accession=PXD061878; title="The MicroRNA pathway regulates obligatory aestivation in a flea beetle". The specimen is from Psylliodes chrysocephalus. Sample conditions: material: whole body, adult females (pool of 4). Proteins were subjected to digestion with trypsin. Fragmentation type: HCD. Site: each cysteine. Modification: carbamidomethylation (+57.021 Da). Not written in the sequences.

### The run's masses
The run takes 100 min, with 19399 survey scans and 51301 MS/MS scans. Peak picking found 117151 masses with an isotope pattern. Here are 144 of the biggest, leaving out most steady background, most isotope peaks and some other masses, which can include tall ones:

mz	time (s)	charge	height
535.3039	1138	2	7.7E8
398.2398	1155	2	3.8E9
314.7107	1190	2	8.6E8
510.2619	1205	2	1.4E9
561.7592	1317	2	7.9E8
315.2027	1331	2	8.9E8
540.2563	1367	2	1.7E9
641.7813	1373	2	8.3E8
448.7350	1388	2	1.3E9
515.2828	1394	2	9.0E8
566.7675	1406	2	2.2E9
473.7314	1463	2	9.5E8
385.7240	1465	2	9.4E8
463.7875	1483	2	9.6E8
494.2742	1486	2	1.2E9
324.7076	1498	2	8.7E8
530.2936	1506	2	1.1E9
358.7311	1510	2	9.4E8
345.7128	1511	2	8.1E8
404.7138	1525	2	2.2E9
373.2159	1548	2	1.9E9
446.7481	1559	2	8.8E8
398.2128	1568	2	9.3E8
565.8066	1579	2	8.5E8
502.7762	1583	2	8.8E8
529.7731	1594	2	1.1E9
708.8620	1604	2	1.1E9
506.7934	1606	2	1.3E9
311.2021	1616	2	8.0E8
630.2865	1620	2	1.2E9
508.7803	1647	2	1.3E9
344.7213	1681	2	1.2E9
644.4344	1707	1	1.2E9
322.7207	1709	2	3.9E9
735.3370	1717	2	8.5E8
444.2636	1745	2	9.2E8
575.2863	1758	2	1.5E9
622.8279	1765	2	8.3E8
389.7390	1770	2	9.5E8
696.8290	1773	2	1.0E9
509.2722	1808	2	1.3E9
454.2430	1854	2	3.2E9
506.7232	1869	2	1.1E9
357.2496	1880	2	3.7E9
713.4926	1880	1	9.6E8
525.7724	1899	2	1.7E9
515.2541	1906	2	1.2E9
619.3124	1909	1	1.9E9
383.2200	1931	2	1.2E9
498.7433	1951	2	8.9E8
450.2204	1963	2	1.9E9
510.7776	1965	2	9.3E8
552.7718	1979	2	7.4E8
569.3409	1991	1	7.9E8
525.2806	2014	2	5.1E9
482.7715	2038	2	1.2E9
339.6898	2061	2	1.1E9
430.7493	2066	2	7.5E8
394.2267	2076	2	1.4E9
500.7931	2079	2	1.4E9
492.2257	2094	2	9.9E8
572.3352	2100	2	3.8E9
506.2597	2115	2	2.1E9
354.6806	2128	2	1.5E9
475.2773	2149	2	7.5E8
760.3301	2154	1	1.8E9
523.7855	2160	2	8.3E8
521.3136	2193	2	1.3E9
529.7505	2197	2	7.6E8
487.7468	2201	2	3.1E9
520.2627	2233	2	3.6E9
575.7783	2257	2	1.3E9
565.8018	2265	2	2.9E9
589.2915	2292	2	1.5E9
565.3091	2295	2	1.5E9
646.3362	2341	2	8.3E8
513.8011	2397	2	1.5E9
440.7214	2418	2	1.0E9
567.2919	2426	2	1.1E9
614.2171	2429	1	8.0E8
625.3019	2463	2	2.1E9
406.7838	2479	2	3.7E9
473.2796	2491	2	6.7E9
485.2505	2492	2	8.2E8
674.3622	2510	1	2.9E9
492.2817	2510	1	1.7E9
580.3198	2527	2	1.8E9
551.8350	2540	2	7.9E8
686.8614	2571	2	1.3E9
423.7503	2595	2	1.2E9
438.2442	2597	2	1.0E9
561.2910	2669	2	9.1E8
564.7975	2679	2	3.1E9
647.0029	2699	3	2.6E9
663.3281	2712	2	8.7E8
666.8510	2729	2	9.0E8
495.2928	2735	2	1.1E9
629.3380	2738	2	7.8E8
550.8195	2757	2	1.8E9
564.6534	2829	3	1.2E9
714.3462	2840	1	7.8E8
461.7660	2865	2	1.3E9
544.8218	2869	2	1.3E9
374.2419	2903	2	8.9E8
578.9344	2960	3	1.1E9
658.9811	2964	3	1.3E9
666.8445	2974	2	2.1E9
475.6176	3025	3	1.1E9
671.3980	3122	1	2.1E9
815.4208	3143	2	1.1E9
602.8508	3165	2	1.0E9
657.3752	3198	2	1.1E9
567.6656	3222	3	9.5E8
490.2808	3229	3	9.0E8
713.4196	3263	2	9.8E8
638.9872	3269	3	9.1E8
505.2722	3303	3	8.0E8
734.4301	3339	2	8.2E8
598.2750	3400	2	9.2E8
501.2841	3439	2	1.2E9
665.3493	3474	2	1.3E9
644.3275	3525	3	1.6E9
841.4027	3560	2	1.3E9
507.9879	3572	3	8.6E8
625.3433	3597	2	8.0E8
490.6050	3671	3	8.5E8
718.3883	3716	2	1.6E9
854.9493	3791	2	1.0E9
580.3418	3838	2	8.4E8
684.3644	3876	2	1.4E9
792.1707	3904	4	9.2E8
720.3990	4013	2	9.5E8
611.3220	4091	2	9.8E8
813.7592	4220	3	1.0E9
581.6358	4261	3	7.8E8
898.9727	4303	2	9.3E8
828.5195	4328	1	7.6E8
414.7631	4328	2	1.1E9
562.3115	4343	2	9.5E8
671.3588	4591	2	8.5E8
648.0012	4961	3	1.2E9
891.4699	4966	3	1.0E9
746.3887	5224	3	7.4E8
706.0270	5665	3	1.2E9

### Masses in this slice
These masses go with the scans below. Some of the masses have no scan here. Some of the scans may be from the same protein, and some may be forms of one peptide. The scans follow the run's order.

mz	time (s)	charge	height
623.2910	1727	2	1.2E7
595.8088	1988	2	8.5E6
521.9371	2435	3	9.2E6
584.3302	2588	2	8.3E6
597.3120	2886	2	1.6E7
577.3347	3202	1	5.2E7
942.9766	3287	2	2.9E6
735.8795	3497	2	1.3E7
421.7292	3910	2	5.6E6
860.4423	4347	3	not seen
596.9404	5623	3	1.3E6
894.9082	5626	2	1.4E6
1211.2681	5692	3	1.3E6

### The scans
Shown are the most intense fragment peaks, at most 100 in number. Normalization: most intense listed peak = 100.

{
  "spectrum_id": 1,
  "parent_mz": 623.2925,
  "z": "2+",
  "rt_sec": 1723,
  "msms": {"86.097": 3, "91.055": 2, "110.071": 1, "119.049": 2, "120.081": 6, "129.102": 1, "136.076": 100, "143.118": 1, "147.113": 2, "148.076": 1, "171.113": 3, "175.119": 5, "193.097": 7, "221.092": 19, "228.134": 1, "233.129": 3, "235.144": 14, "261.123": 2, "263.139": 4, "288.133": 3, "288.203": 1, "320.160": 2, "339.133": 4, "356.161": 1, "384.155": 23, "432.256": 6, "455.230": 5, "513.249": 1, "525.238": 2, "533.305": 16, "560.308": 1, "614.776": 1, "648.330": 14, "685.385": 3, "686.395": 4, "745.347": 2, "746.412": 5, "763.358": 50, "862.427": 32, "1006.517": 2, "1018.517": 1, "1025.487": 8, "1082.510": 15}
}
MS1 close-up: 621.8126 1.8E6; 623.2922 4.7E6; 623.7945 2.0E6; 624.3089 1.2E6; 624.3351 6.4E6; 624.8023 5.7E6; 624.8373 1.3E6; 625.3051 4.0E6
Explained peaks: y1 at 175.119, y2 at 288.203, y4 at 432.256, y5 at 533.305, y6 at 648.330, y7 at 763.358, y8 at 862.427, y9 at 1025.487, y9^2 at 513.249, y10 at 1082.510, b2 at 221.092, b3 at 384.155, y7-H2O at 745.347, a2 at 193.097, a3 at 356.161, prec-NH3^2 at 614.776, int. YV-CO at 235.144, int. YV at 263.139, int. GYV at 320.160, L/I immonium at 86.097, Y immonium at 136.076
Best candidate: YGYVDDTGSLR - 75%

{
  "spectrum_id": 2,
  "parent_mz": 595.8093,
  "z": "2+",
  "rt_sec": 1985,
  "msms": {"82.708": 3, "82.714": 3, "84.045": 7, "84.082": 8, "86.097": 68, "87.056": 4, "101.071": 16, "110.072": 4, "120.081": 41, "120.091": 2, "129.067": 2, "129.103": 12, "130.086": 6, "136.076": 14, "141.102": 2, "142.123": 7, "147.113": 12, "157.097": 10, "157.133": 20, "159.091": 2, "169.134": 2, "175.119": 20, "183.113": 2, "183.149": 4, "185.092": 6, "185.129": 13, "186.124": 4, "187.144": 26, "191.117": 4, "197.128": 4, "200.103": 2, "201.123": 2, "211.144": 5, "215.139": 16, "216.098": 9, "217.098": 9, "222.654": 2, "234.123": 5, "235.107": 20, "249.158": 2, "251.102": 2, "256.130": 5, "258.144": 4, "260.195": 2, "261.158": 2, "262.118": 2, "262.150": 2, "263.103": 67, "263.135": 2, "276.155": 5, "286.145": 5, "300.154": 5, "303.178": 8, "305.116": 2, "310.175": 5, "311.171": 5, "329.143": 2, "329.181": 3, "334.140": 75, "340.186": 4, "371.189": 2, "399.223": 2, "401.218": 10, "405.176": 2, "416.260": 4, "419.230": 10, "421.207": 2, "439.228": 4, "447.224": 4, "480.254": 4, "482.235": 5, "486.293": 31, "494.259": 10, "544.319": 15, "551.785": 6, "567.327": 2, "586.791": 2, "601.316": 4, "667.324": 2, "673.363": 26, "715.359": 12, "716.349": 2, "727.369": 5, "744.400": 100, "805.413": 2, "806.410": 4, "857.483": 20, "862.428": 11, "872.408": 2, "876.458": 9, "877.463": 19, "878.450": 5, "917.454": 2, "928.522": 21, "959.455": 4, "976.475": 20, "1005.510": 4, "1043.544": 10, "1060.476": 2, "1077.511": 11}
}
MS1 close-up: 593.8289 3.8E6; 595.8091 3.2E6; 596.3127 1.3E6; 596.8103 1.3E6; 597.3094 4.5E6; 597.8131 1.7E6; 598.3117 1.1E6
Explained peaks: y1 at 147.113, y2 at 276.155, y4 at 486.293, y5 at 601.316, y6 at 715.359, y7 at 862.428, y8 at 976.475, y9 at 1077.511, b2 at 215.139, b3 at 329.181, y1-H2O at 129.103, y1-NH3 at 130.086, y2-H2O at 258.144, y8-NH3 at 959.455, y9-NH3 at 1060.476, b2-H2O at 197.128, b3-H2O at 311.171, a2 at 187.144, prec-H2O^2 at 586.791, int. PLE at 340.186, E-H2O immonium at 84.045, K-NH3 immonium at 84.082, L/I immonium at 86.097, N immonium at 87.056, F immonium at 120.081
Best candidate: ITNFNDPLEK - 99%
Protein: Ubiquitin carboxyl-terminal hydrolase 7 (PSYICH_LOCUS1985, A0A9P0CJ07)

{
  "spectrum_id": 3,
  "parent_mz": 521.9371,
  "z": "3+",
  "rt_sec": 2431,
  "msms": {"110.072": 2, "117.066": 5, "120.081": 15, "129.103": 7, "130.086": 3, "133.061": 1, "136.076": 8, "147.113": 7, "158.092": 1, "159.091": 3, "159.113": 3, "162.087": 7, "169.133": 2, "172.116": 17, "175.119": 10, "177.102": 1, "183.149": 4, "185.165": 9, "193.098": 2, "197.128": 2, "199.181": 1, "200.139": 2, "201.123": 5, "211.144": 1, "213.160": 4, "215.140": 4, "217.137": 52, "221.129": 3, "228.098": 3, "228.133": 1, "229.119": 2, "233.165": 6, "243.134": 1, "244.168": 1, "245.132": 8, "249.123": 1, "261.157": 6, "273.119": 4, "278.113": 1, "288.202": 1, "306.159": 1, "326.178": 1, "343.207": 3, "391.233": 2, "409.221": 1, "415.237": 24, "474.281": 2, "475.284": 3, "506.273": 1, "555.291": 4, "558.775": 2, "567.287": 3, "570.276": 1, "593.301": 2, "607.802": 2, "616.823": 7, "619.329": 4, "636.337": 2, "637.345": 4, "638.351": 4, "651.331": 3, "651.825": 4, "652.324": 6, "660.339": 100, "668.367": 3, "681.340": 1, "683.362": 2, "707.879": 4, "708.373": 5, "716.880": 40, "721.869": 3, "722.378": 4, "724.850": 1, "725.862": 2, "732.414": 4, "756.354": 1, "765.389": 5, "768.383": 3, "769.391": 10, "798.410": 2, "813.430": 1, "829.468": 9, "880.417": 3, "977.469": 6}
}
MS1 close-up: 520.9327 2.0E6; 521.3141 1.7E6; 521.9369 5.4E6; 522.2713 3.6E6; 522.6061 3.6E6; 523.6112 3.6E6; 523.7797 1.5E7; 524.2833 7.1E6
Explained peaks: y1 at 175.119, y3 at 409.221, y6 at 765.389, y7 at 880.417, y8 at 977.469, y9^2 at 567.287, y10^2 at 616.823, y11^2 at 660.339, y12^2 at 716.880, b2 at 245.132, b11^2 at 651.825, y1-NH3 at 158.092, y9-NH3^2 at 558.775, y11-H2O^2 at 651.331, y12-H2O^2 at 707.879, y12-NH3^2 at 708.373, a2 at 217.137, int. LS at 201.123, int. LE-CO at 215.140, int. DL at 229.119, int. LE at 243.134, int. SVR at 343.207, F immonium at 120.081, b11^2 13C at 652.324
Best candidate: MLSVRPDLENFSR - 99%
Protein: Ubiquitin carboxyl-terminal hydrolase 7 (PSYICH_LOCUS1985, A0A9P0CJ07)

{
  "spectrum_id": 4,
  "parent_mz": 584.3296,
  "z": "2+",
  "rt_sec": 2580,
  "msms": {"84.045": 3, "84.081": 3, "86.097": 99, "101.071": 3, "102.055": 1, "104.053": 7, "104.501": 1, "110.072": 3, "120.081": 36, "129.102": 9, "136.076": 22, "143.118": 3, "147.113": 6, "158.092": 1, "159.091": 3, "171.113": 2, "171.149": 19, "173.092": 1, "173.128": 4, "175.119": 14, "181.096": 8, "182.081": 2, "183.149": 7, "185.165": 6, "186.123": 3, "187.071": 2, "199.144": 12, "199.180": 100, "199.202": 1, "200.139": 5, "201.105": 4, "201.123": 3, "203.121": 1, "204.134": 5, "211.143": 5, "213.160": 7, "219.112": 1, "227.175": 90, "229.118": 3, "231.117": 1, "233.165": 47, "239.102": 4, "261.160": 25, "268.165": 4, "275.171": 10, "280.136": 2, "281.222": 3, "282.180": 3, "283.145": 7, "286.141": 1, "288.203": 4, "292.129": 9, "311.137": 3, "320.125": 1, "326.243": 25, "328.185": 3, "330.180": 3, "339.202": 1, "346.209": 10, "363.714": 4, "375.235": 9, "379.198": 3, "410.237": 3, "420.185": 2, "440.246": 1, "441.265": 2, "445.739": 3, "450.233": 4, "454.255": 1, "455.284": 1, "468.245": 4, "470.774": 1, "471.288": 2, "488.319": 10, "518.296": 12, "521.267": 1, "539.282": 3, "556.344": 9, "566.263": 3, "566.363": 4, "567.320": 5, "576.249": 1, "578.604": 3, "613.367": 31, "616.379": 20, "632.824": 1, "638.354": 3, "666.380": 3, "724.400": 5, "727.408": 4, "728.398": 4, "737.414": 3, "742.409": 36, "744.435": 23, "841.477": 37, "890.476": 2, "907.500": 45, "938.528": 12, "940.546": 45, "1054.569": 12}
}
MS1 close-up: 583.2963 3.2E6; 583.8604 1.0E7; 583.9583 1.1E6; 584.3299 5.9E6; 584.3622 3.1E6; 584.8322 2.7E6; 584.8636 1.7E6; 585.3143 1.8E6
Explained peaks: y1 at 175.119, y2 at 288.203, y3 at 375.235, y4 at 488.319, y5 at 616.379, y6 at 744.435, y7 at 907.500, y7^2 at 454.255, y8 at 1054.569, b2 at 261.160, y1-NH3 at 158.092, y4-NH3 at 471.288, y6-NH3 at 727.408, y6-H2O^2 at 363.714, y7-NH3 at 890.476, y7-NH3^2 at 445.739, a2 at 233.165, int. YQQ at 420.185, Q-NH3 immonium at 84.045, L/I immonium at 86.097, Q immonium at 101.071, F immonium at 120.081, Y immonium at 136.076
Best candidate: IFYQQLSIR - 99%
Protein: Ubiquitin carboxyl-terminal hydrolase 7 (PSYICH_LOCUS1985, A0A9P0CJ07)
Likely interfering peptide: IIVVEGPLAAGK, charge 2, m/z 583.86; its peaks: y1 at 147.113, y2 at 204.134, b2 at 227.175, y3 at 275.171, b3 at 326.243, y4 at 346.209, y6 at 556.344, y7 at 613.367, y8 at 742.409, y9 at 841.477, y10 at 940.546

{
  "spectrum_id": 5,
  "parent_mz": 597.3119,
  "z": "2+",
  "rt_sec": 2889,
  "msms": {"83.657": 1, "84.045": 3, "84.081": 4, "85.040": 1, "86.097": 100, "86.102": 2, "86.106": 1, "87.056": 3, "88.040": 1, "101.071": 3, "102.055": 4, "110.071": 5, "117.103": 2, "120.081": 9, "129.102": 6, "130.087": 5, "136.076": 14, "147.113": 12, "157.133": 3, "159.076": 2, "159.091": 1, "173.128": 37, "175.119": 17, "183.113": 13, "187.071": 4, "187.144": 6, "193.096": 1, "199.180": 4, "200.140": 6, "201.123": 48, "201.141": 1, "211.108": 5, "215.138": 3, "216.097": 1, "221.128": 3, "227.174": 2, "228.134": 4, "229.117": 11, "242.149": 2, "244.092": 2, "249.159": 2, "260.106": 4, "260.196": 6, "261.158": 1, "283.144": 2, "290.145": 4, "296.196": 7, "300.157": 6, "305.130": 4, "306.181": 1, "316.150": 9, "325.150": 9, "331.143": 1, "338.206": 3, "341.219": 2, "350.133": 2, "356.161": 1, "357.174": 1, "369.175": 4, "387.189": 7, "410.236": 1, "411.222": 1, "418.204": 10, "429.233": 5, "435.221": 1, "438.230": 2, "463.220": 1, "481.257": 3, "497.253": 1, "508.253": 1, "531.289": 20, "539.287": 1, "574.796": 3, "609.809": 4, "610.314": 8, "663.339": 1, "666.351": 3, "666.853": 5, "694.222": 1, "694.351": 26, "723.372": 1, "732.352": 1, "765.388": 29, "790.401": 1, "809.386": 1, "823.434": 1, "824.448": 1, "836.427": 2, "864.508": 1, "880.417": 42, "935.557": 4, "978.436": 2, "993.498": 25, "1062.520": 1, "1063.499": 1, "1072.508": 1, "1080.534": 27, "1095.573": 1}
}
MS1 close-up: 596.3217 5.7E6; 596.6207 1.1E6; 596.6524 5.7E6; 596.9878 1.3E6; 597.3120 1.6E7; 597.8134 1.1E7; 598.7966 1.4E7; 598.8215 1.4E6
Explained peaks: y1 at 175.119, y2 at 290.145, y3 at 418.204, y4 at 531.289, y5 at 694.351, y6 at 765.388, y7 at 880.417, y8 at 993.498, y8^2 at 497.253, y9 at 1080.534, b2 at 201.123, b4 at 429.233, b6 at 663.339, y9-H2O at 1062.520, y9-NH3 at 1063.499, b2-H2O at 183.113, b3-H2O at 296.196, b4-H2O at 411.222, a2 at 173.128, int. DA-CO at 159.076, int. DA at 187.071, int. QD-CO at 216.097, int. LD at 229.117, int. LQ at 242.149, int. QD at 244.092, int. LDA at 300.157, int. SLD at 316.150, int. DAY at 350.133, int. LQD at 357.174, int. SLDA at 387.189, int. LDAY at 463.220, Q-NH3 immonium at 84.045, L/I immonium at 86.097, D immonium at 88.040, Q immonium at 101.071, Y immonium at 136.076
Best candidate: ISLDAYLQDR - 99%
Protein: Ubiquitin carboxyl-terminal hydrolase 7 (PSYICH_LOCUS1985, A0A9P0CJ07)

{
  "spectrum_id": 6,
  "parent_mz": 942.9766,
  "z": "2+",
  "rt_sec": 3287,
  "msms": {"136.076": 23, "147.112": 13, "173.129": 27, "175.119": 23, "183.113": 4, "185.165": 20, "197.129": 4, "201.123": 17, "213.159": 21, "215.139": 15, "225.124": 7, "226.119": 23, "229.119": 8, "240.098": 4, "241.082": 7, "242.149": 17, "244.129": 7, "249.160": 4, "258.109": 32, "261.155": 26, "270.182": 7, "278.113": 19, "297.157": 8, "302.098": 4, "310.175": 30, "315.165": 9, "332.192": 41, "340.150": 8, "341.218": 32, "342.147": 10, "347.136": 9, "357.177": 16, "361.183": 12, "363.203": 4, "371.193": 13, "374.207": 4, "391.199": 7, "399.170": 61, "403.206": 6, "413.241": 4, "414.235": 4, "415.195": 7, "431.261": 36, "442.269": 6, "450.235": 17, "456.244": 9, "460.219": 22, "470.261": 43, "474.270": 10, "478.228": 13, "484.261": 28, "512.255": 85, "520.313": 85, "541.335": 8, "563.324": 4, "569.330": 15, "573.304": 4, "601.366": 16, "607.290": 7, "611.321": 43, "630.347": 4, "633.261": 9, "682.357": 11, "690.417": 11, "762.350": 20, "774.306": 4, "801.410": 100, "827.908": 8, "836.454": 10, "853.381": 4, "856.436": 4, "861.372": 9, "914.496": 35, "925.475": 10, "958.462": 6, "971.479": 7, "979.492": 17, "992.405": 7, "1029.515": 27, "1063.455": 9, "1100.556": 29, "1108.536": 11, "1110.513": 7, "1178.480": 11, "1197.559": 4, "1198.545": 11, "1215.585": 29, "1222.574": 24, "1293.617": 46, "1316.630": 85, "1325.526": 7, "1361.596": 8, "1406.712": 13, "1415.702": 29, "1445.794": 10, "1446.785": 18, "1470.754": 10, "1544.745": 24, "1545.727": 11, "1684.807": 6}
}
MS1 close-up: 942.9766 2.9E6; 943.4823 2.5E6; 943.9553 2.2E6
Explained peaks: y1 at 175.119, y3 at 361.183, y4 at 474.270, y7 at 801.410, y8 at 914.496, y9 at 1029.515, y10 at 1100.556, y11 at 1215.585, y12 at 1316.630, y13 at 1415.702, y14 at 1544.745, b2 at 213.159, b3 at 341.218, b4 at 470.261, b5 at 569.330, b8 at 856.436, y15-H2O^2 at 827.908, a2 at 185.165, a4 at 442.269, a5 at 541.335, int. DAD at 302.098, int. QEV at 357.177, int. LQE at 371.193
Best candidate: VLQEVTDADIPTELADR - 90%
Protein: Ubiquitin carboxyl-terminal hydrolase 7 (PSYICH_LOCUS1985, A0A9P0CJ07)
Likely interfering peptide: SIGGYIANECEGLPIYK, charge 2, m/z 942.47; its peaks: y1 at 147.112, b2 at 201.123, y2 at 310.175, b4 at 315.165, b5 at 478.228, y4 at 520.313, y6 at 690.417, y8 at 979.492, y9 at 1108.536, y10 at 1222.574, y11 at 1293.617

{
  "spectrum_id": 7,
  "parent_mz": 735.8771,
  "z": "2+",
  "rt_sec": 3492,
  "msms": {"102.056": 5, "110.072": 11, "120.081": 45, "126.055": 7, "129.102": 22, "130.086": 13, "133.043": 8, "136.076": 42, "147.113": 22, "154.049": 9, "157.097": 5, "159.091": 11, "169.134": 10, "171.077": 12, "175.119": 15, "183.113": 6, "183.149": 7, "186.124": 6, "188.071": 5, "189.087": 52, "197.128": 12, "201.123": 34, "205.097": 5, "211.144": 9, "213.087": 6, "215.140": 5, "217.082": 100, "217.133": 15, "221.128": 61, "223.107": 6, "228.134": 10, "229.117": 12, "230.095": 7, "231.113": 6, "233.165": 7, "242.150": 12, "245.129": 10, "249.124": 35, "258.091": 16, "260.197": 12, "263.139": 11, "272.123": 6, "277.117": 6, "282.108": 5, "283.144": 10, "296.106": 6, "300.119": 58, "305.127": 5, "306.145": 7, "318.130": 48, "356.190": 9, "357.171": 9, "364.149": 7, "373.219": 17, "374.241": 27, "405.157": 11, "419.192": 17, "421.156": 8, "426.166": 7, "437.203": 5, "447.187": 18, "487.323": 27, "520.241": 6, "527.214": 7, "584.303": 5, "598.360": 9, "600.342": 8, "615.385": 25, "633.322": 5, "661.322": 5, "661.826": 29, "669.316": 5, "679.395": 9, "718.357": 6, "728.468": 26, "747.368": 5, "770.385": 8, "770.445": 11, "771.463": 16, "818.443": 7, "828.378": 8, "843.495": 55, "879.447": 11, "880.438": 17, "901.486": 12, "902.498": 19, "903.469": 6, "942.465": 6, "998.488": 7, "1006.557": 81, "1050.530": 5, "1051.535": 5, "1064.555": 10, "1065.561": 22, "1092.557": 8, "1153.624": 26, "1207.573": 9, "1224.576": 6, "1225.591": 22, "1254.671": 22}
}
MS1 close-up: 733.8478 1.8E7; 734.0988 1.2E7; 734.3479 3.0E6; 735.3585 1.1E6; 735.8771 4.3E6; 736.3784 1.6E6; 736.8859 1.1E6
Explained peaks: y1 at 147.113, y2 at 260.197, y3 at 374.241, y4 at 487.323, y5 at 615.385, y6 at 728.468, y7 at 843.495, y8 at 1006.557, y9 at 1153.624, y10 at 1254.671, b2 at 217.082, b3 at 318.130, y1-H2O at 129.102, y1-NH3 at 130.086, y5-NH3 at 598.360, b3-H2O at 300.119, b4-H2O at 447.187, a2 at 189.087, int. DI-CO at 201.123, int. TF-CO at 221.128, int. LN at 228.134, int. DI at 229.117, int. TF-H2O at 231.113, int. IQ at 242.150, int. TF at 249.124, int. FYD at 426.166, int. YDIQ at 520.241, int. TFYD at 527.214, E immonium at 102.056, F immonium at 120.081, Y immonium at 136.076
Best candidate: SETFYDIQLNIK - 99%
Protein: Ubiquitin carboxyl-terminal hydrolase 7 (PSYICH_LOCUS1985, A0A9P0CJ07)

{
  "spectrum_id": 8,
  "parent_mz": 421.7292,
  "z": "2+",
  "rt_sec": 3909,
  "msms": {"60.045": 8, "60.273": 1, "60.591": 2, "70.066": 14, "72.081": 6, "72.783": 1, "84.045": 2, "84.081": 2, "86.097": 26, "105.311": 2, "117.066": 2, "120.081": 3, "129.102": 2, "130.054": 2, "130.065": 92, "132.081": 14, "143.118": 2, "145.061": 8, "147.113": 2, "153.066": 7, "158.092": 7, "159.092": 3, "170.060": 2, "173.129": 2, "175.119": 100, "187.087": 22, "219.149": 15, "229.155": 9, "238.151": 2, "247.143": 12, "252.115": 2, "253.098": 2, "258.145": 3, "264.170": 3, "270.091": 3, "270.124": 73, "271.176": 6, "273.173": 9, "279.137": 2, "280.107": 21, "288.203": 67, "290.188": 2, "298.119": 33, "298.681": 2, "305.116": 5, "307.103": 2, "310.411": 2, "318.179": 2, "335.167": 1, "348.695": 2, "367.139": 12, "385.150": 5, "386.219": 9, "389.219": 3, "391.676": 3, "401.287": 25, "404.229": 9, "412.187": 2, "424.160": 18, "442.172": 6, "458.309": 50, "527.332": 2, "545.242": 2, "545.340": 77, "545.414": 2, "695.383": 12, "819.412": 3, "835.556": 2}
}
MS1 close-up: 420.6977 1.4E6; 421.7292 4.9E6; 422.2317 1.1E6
Explained peaks: y1 at 175.119, y2 at 288.203, y3 at 401.287, y4 at 458.309, y5 at 545.340, y5^2 at 273.173, b2 at 298.119, b3 at 385.150, b4 at 442.172, y1-NH3 at 158.092, y2-NH3 at 271.176, y5-H2O at 527.332, y5-H2O^2 at 264.170, b2-H2O at 280.107, b3-H2O at 367.139, b4-H2O at 424.160, a1 at 84.045, a2 at 270.124, int. SG-CO at 117.066, int. SG at 145.061, int. SGL at 258.145, S immonium at 60.045, L/I immonium at 86.097, W immonium at 159.092
Best candidate: [Gln->pyro-Glu]-QWSGLLR - 99%
Protein: Phospholipid scramblase (PSYICH_LOCUS4469, A0A9P0CQ43)

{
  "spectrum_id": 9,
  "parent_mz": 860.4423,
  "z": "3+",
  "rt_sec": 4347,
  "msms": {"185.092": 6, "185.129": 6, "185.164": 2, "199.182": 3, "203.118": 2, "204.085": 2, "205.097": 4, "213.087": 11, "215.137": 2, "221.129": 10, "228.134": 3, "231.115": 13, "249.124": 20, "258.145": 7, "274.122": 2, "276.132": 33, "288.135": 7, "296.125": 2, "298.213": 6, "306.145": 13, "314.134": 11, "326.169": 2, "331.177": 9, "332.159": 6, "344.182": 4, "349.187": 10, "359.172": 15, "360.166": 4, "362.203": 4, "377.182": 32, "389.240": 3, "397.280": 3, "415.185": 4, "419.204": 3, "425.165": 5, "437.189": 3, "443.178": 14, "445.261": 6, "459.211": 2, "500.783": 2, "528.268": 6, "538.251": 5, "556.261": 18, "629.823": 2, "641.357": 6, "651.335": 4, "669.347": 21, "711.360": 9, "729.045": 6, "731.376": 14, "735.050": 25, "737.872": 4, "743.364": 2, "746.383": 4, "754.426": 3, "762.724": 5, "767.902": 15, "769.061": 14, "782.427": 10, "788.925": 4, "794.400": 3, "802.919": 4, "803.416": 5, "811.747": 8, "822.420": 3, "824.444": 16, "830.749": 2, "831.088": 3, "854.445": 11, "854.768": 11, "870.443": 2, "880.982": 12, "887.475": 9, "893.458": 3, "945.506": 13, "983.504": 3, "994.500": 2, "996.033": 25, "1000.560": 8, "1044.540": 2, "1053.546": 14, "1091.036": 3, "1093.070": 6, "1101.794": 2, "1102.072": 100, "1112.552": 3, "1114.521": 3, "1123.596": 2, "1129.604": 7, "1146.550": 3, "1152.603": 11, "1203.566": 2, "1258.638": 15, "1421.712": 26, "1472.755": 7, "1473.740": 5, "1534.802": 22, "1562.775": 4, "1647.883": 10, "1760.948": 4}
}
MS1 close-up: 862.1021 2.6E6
Explained peaks: y3 at 389.240, y6 at 731.376, y7 at 887.475, y8 at 1000.560, y8^2 at 500.783, y9 at 1129.604, y10 at 1258.638, y10^2 at 629.823, y11 at 1421.712, y11^2 at 711.360, y12 at 1534.802, y12^2 at 767.902, y13 at 1647.883, y13^2 at 824.444, y14 at 1760.948, y14^2 at 880.982, y15^2 at 945.506, y16^2 at 996.033, y17^2 at 1053.546, y18^2 at 1102.072, b3 at 276.132, b4 at 377.182, y2-H2O at 258.145, y7-NH3 at 870.443, y17-H2O^2 at 1044.540, y18-H2O^2 at 1093.070, b4-H2O at 359.172, a4 at 349.187, prec-H2O^3 at 854.445, prec-NH3^3 at 854.768, int. PD-CO at 185.092, int. GF at 205.097, int. PD at 213.087, int. FT-CO at 221.129, int. FT-H2O at 231.115, int. FT at 249.124, int. GFT-H2O at 288.135, int. TPD-H2O at 296.125, int. GFT at 306.145, int. TPD at 314.134, int. TEL-H2O at 326.169, int. TEL at 344.182, int. TPDT at 415.185, int. PDTE at 443.178, int. DTEL at 459.211, int. PDTEL at 556.261, int. PDTELL at 669.347
Best candidate: AGFTPDTELLLYEEIRPNMIEK - 99%
Protein: Ubiquitin carboxyl-terminal hydrolase 7 (PSYICH_LOCUS1985, A0A9P0CJ07)

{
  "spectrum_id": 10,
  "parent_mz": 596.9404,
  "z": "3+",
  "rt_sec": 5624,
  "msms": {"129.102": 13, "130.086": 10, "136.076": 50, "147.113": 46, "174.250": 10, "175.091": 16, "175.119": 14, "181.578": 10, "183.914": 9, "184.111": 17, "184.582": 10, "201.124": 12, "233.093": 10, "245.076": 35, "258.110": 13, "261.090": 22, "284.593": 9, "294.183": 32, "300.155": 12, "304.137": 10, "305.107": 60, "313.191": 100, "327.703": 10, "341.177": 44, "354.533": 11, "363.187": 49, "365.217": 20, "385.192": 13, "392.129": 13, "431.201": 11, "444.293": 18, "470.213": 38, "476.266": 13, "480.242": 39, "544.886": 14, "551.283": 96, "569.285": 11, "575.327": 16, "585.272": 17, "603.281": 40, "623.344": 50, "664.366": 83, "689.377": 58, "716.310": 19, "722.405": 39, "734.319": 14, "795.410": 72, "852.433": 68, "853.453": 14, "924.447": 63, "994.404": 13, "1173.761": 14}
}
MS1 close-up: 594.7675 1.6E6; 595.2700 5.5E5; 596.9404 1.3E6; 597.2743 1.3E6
Explained peaks: y1 at 147.113, y2 at 294.183, y3 at 365.217, y4 at 480.242, y5 at 551.283, y6 at 664.366, y7 at 795.410, y8 at 924.447, b3 at 304.137, b6 at 603.281, b7 at 734.319, b9 at 994.404, y1-H2O at 129.102, y1-NH3 at 130.086, b4-H2O at 385.192, b6-H2O at 585.272, b7-H2O at 716.310, a2 at 175.091, int. TV at 201.124, int. EM-CO at 233.093, int. ADA at 258.110, int. EM at 261.090, int. VAE at 300.155, int. EMM at 392.129
Best candidate: MATVAEMMEMLADAFK - 99%
Protein: Ubiquitin carboxyl-terminal hydrolase 7 (PSYICH_LOCUS1985, A0A9P0CJ07)

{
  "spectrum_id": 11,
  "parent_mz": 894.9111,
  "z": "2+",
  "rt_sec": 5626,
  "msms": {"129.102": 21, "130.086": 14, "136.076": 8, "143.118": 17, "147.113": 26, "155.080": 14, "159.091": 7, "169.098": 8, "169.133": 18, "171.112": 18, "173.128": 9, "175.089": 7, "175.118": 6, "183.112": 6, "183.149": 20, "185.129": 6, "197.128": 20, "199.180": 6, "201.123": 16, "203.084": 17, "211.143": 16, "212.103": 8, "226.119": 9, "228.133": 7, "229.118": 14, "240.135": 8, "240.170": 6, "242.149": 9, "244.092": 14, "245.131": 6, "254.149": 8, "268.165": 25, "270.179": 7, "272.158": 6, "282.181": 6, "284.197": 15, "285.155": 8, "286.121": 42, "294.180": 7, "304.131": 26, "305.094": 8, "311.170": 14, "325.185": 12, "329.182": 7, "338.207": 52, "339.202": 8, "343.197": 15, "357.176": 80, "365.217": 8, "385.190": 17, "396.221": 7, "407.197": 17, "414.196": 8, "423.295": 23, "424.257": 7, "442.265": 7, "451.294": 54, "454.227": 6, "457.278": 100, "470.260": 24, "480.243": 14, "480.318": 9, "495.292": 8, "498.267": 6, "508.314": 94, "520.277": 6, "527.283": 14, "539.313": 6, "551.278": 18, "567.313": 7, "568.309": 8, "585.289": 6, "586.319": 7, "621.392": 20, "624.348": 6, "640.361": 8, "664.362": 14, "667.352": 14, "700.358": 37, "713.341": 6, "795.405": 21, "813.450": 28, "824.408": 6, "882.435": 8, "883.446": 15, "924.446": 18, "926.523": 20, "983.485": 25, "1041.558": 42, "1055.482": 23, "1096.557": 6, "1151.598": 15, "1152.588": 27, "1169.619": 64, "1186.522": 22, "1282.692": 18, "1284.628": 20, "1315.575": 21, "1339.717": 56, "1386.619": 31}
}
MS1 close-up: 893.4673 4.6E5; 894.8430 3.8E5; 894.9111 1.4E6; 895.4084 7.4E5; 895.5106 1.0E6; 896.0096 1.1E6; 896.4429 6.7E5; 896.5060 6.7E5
Same neutral mass as scan 10, in a different charge state and at about the same time. The peaks in common include that scan's y1, y2, y3, y4, y5, y6, y7 and y8.
Explained peaks: y1 at 147.113, y2 at 294.180, y3 at 365.217, y4 at 480.243, y5 at 551.278, y6 at 664.362, y7 at 795.405, y8 at 924.446, y9 at 1055.482, y10 at 1186.522, y11 at 1315.575, y12 at 1386.619, b2 at 203.084, b3 at 304.131, y1-H2O at 129.102, y1-NH3 at 130.086, b3-H2O at 286.121, b4-H2O at 385.190, a2 at 175.089
Best candidate: MATVAEMMEMLADAFK - 90%
Protein: Ubiquitin carboxyl-terminal hydrolase 7 (PSYICH_LOCUS1985, A0A9P0CJ07)

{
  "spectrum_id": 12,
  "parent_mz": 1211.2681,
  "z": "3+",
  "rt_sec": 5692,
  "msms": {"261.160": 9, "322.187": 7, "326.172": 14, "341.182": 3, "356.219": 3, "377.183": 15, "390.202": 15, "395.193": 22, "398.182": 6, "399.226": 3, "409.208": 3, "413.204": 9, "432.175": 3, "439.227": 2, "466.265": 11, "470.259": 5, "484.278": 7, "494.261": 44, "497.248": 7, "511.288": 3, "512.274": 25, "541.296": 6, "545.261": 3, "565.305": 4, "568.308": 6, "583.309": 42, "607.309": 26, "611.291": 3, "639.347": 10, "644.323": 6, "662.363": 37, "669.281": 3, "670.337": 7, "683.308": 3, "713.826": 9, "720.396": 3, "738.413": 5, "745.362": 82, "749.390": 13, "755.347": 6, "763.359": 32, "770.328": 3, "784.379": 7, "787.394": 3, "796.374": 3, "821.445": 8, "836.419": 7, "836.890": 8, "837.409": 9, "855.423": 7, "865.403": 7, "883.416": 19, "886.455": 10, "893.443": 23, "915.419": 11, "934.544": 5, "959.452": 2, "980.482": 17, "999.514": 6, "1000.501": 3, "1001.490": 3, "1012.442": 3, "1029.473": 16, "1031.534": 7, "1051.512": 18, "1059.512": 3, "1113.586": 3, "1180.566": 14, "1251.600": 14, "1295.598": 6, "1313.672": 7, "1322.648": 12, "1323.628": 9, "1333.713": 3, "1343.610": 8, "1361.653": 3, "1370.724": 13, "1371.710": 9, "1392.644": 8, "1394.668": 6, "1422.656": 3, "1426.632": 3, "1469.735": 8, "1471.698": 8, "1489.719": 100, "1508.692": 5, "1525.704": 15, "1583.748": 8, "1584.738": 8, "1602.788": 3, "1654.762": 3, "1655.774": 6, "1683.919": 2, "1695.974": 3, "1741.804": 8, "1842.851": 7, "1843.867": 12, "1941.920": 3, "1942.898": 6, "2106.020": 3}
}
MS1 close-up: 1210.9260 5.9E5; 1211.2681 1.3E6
Explained peaks: y3 at 409.208, y5 at 607.309, y6 at 720.396, y7 at 821.445, y11 at 1180.566, y12 at 1295.598, y13 at 1392.644, y14 at 1489.719, y14^2 at 745.362, y15 at 1602.788, b4 at 399.226, b5 at 470.259, b6 at 541.296, b7 at 670.337, b8 at 784.379, b9 at 915.419, b10 at 1029.473, b13 at 1426.632, b14 at 1525.704, y14-H2O at 1471.698, b10-NH3 at 1012.442, b14-NH3 at 1508.692, b15-H2O at 1654.762, b15-NH3 at 1655.774, int. LEL at 356.219, int. FLE at 390.202, int. NPW at 398.182, int. PWNV at 497.248
Best candidate: AVLDAAENMNPWNVFLELLPPDSGQSTLPTFDK via the M+2 peak - 99%
Protein: Ubiquitin carboxyl-terminal hydrolase 7 (PSYICH_LOCUS1985, A0A9P0CJ07)

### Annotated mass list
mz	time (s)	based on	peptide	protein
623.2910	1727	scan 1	YGYVDDTGSLR (uncertain)	-
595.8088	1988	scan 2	ITNFNDPLEK	Ubiquitin carboxyl-terminal hydrolase 7 (A0A9P0CJ07)
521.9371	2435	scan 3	MLSVRPDLENFSR	Ubiquitin carboxyl-terminal hydrolase 7 (A0A9P0CJ07)
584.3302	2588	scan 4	IFYQQLSIR	Ubiquitin carboxyl-terminal hydrolase 7 (A0A9P0CJ07)
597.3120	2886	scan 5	ISLDAYLQDR	Ubiquitin carboxyl-terminal hydrolase 7 (A0A9P0CJ07)
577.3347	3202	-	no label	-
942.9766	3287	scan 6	VLQEVTDADIPTELADR	Ubiquitin carboxyl-terminal hydrolase 7 (A0A9P0CJ07)
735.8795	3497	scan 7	SETFYDIQLNIK	Ubiquitin carboxyl-terminal hydrolase 7 (A0A9P0CJ07)
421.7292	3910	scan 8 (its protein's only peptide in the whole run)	[Gln->pyro-Glu]-QWSGLLR	Phospholipid scramblase (A0A9P0CQ43) (rests on one peptide)
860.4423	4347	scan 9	AGFTPDTELLLYEEIRPNMIEK	Ubiquitin carboxyl-terminal hydrolase 7 (A0A9P0CJ07)
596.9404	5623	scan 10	MATVAEMMEMLADAFK	Ubiquitin carboxyl-terminal hydrolase 7 (A0A9P0CJ07)
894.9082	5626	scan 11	MATVAEMMEMLADAFK	Ubiquitin carboxyl-terminal hydrolase 7 (A0A9P0CJ07)
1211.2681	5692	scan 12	AVLDAAENMNPWNVFLELLPPDSGQSTLPTFDK via the M+2 peak	Ubiquitin carboxyl-terminal hydrolase 7 (A0A9P0CJ07)

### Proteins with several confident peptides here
- Scans 2, 3, 4, 5, 6, 7, 9, 10, 11 and 12: 9 peptides of Ubiquitin carboxyl-terminal hydrolase 7 (PSYICH_LOCUS1985, A0A9P0CJ07). These scans cover residues 156-168, 360-371, 447-456, 545-561, 617-632, 665-697, 740-771 and 891-899 of its 1118 residues.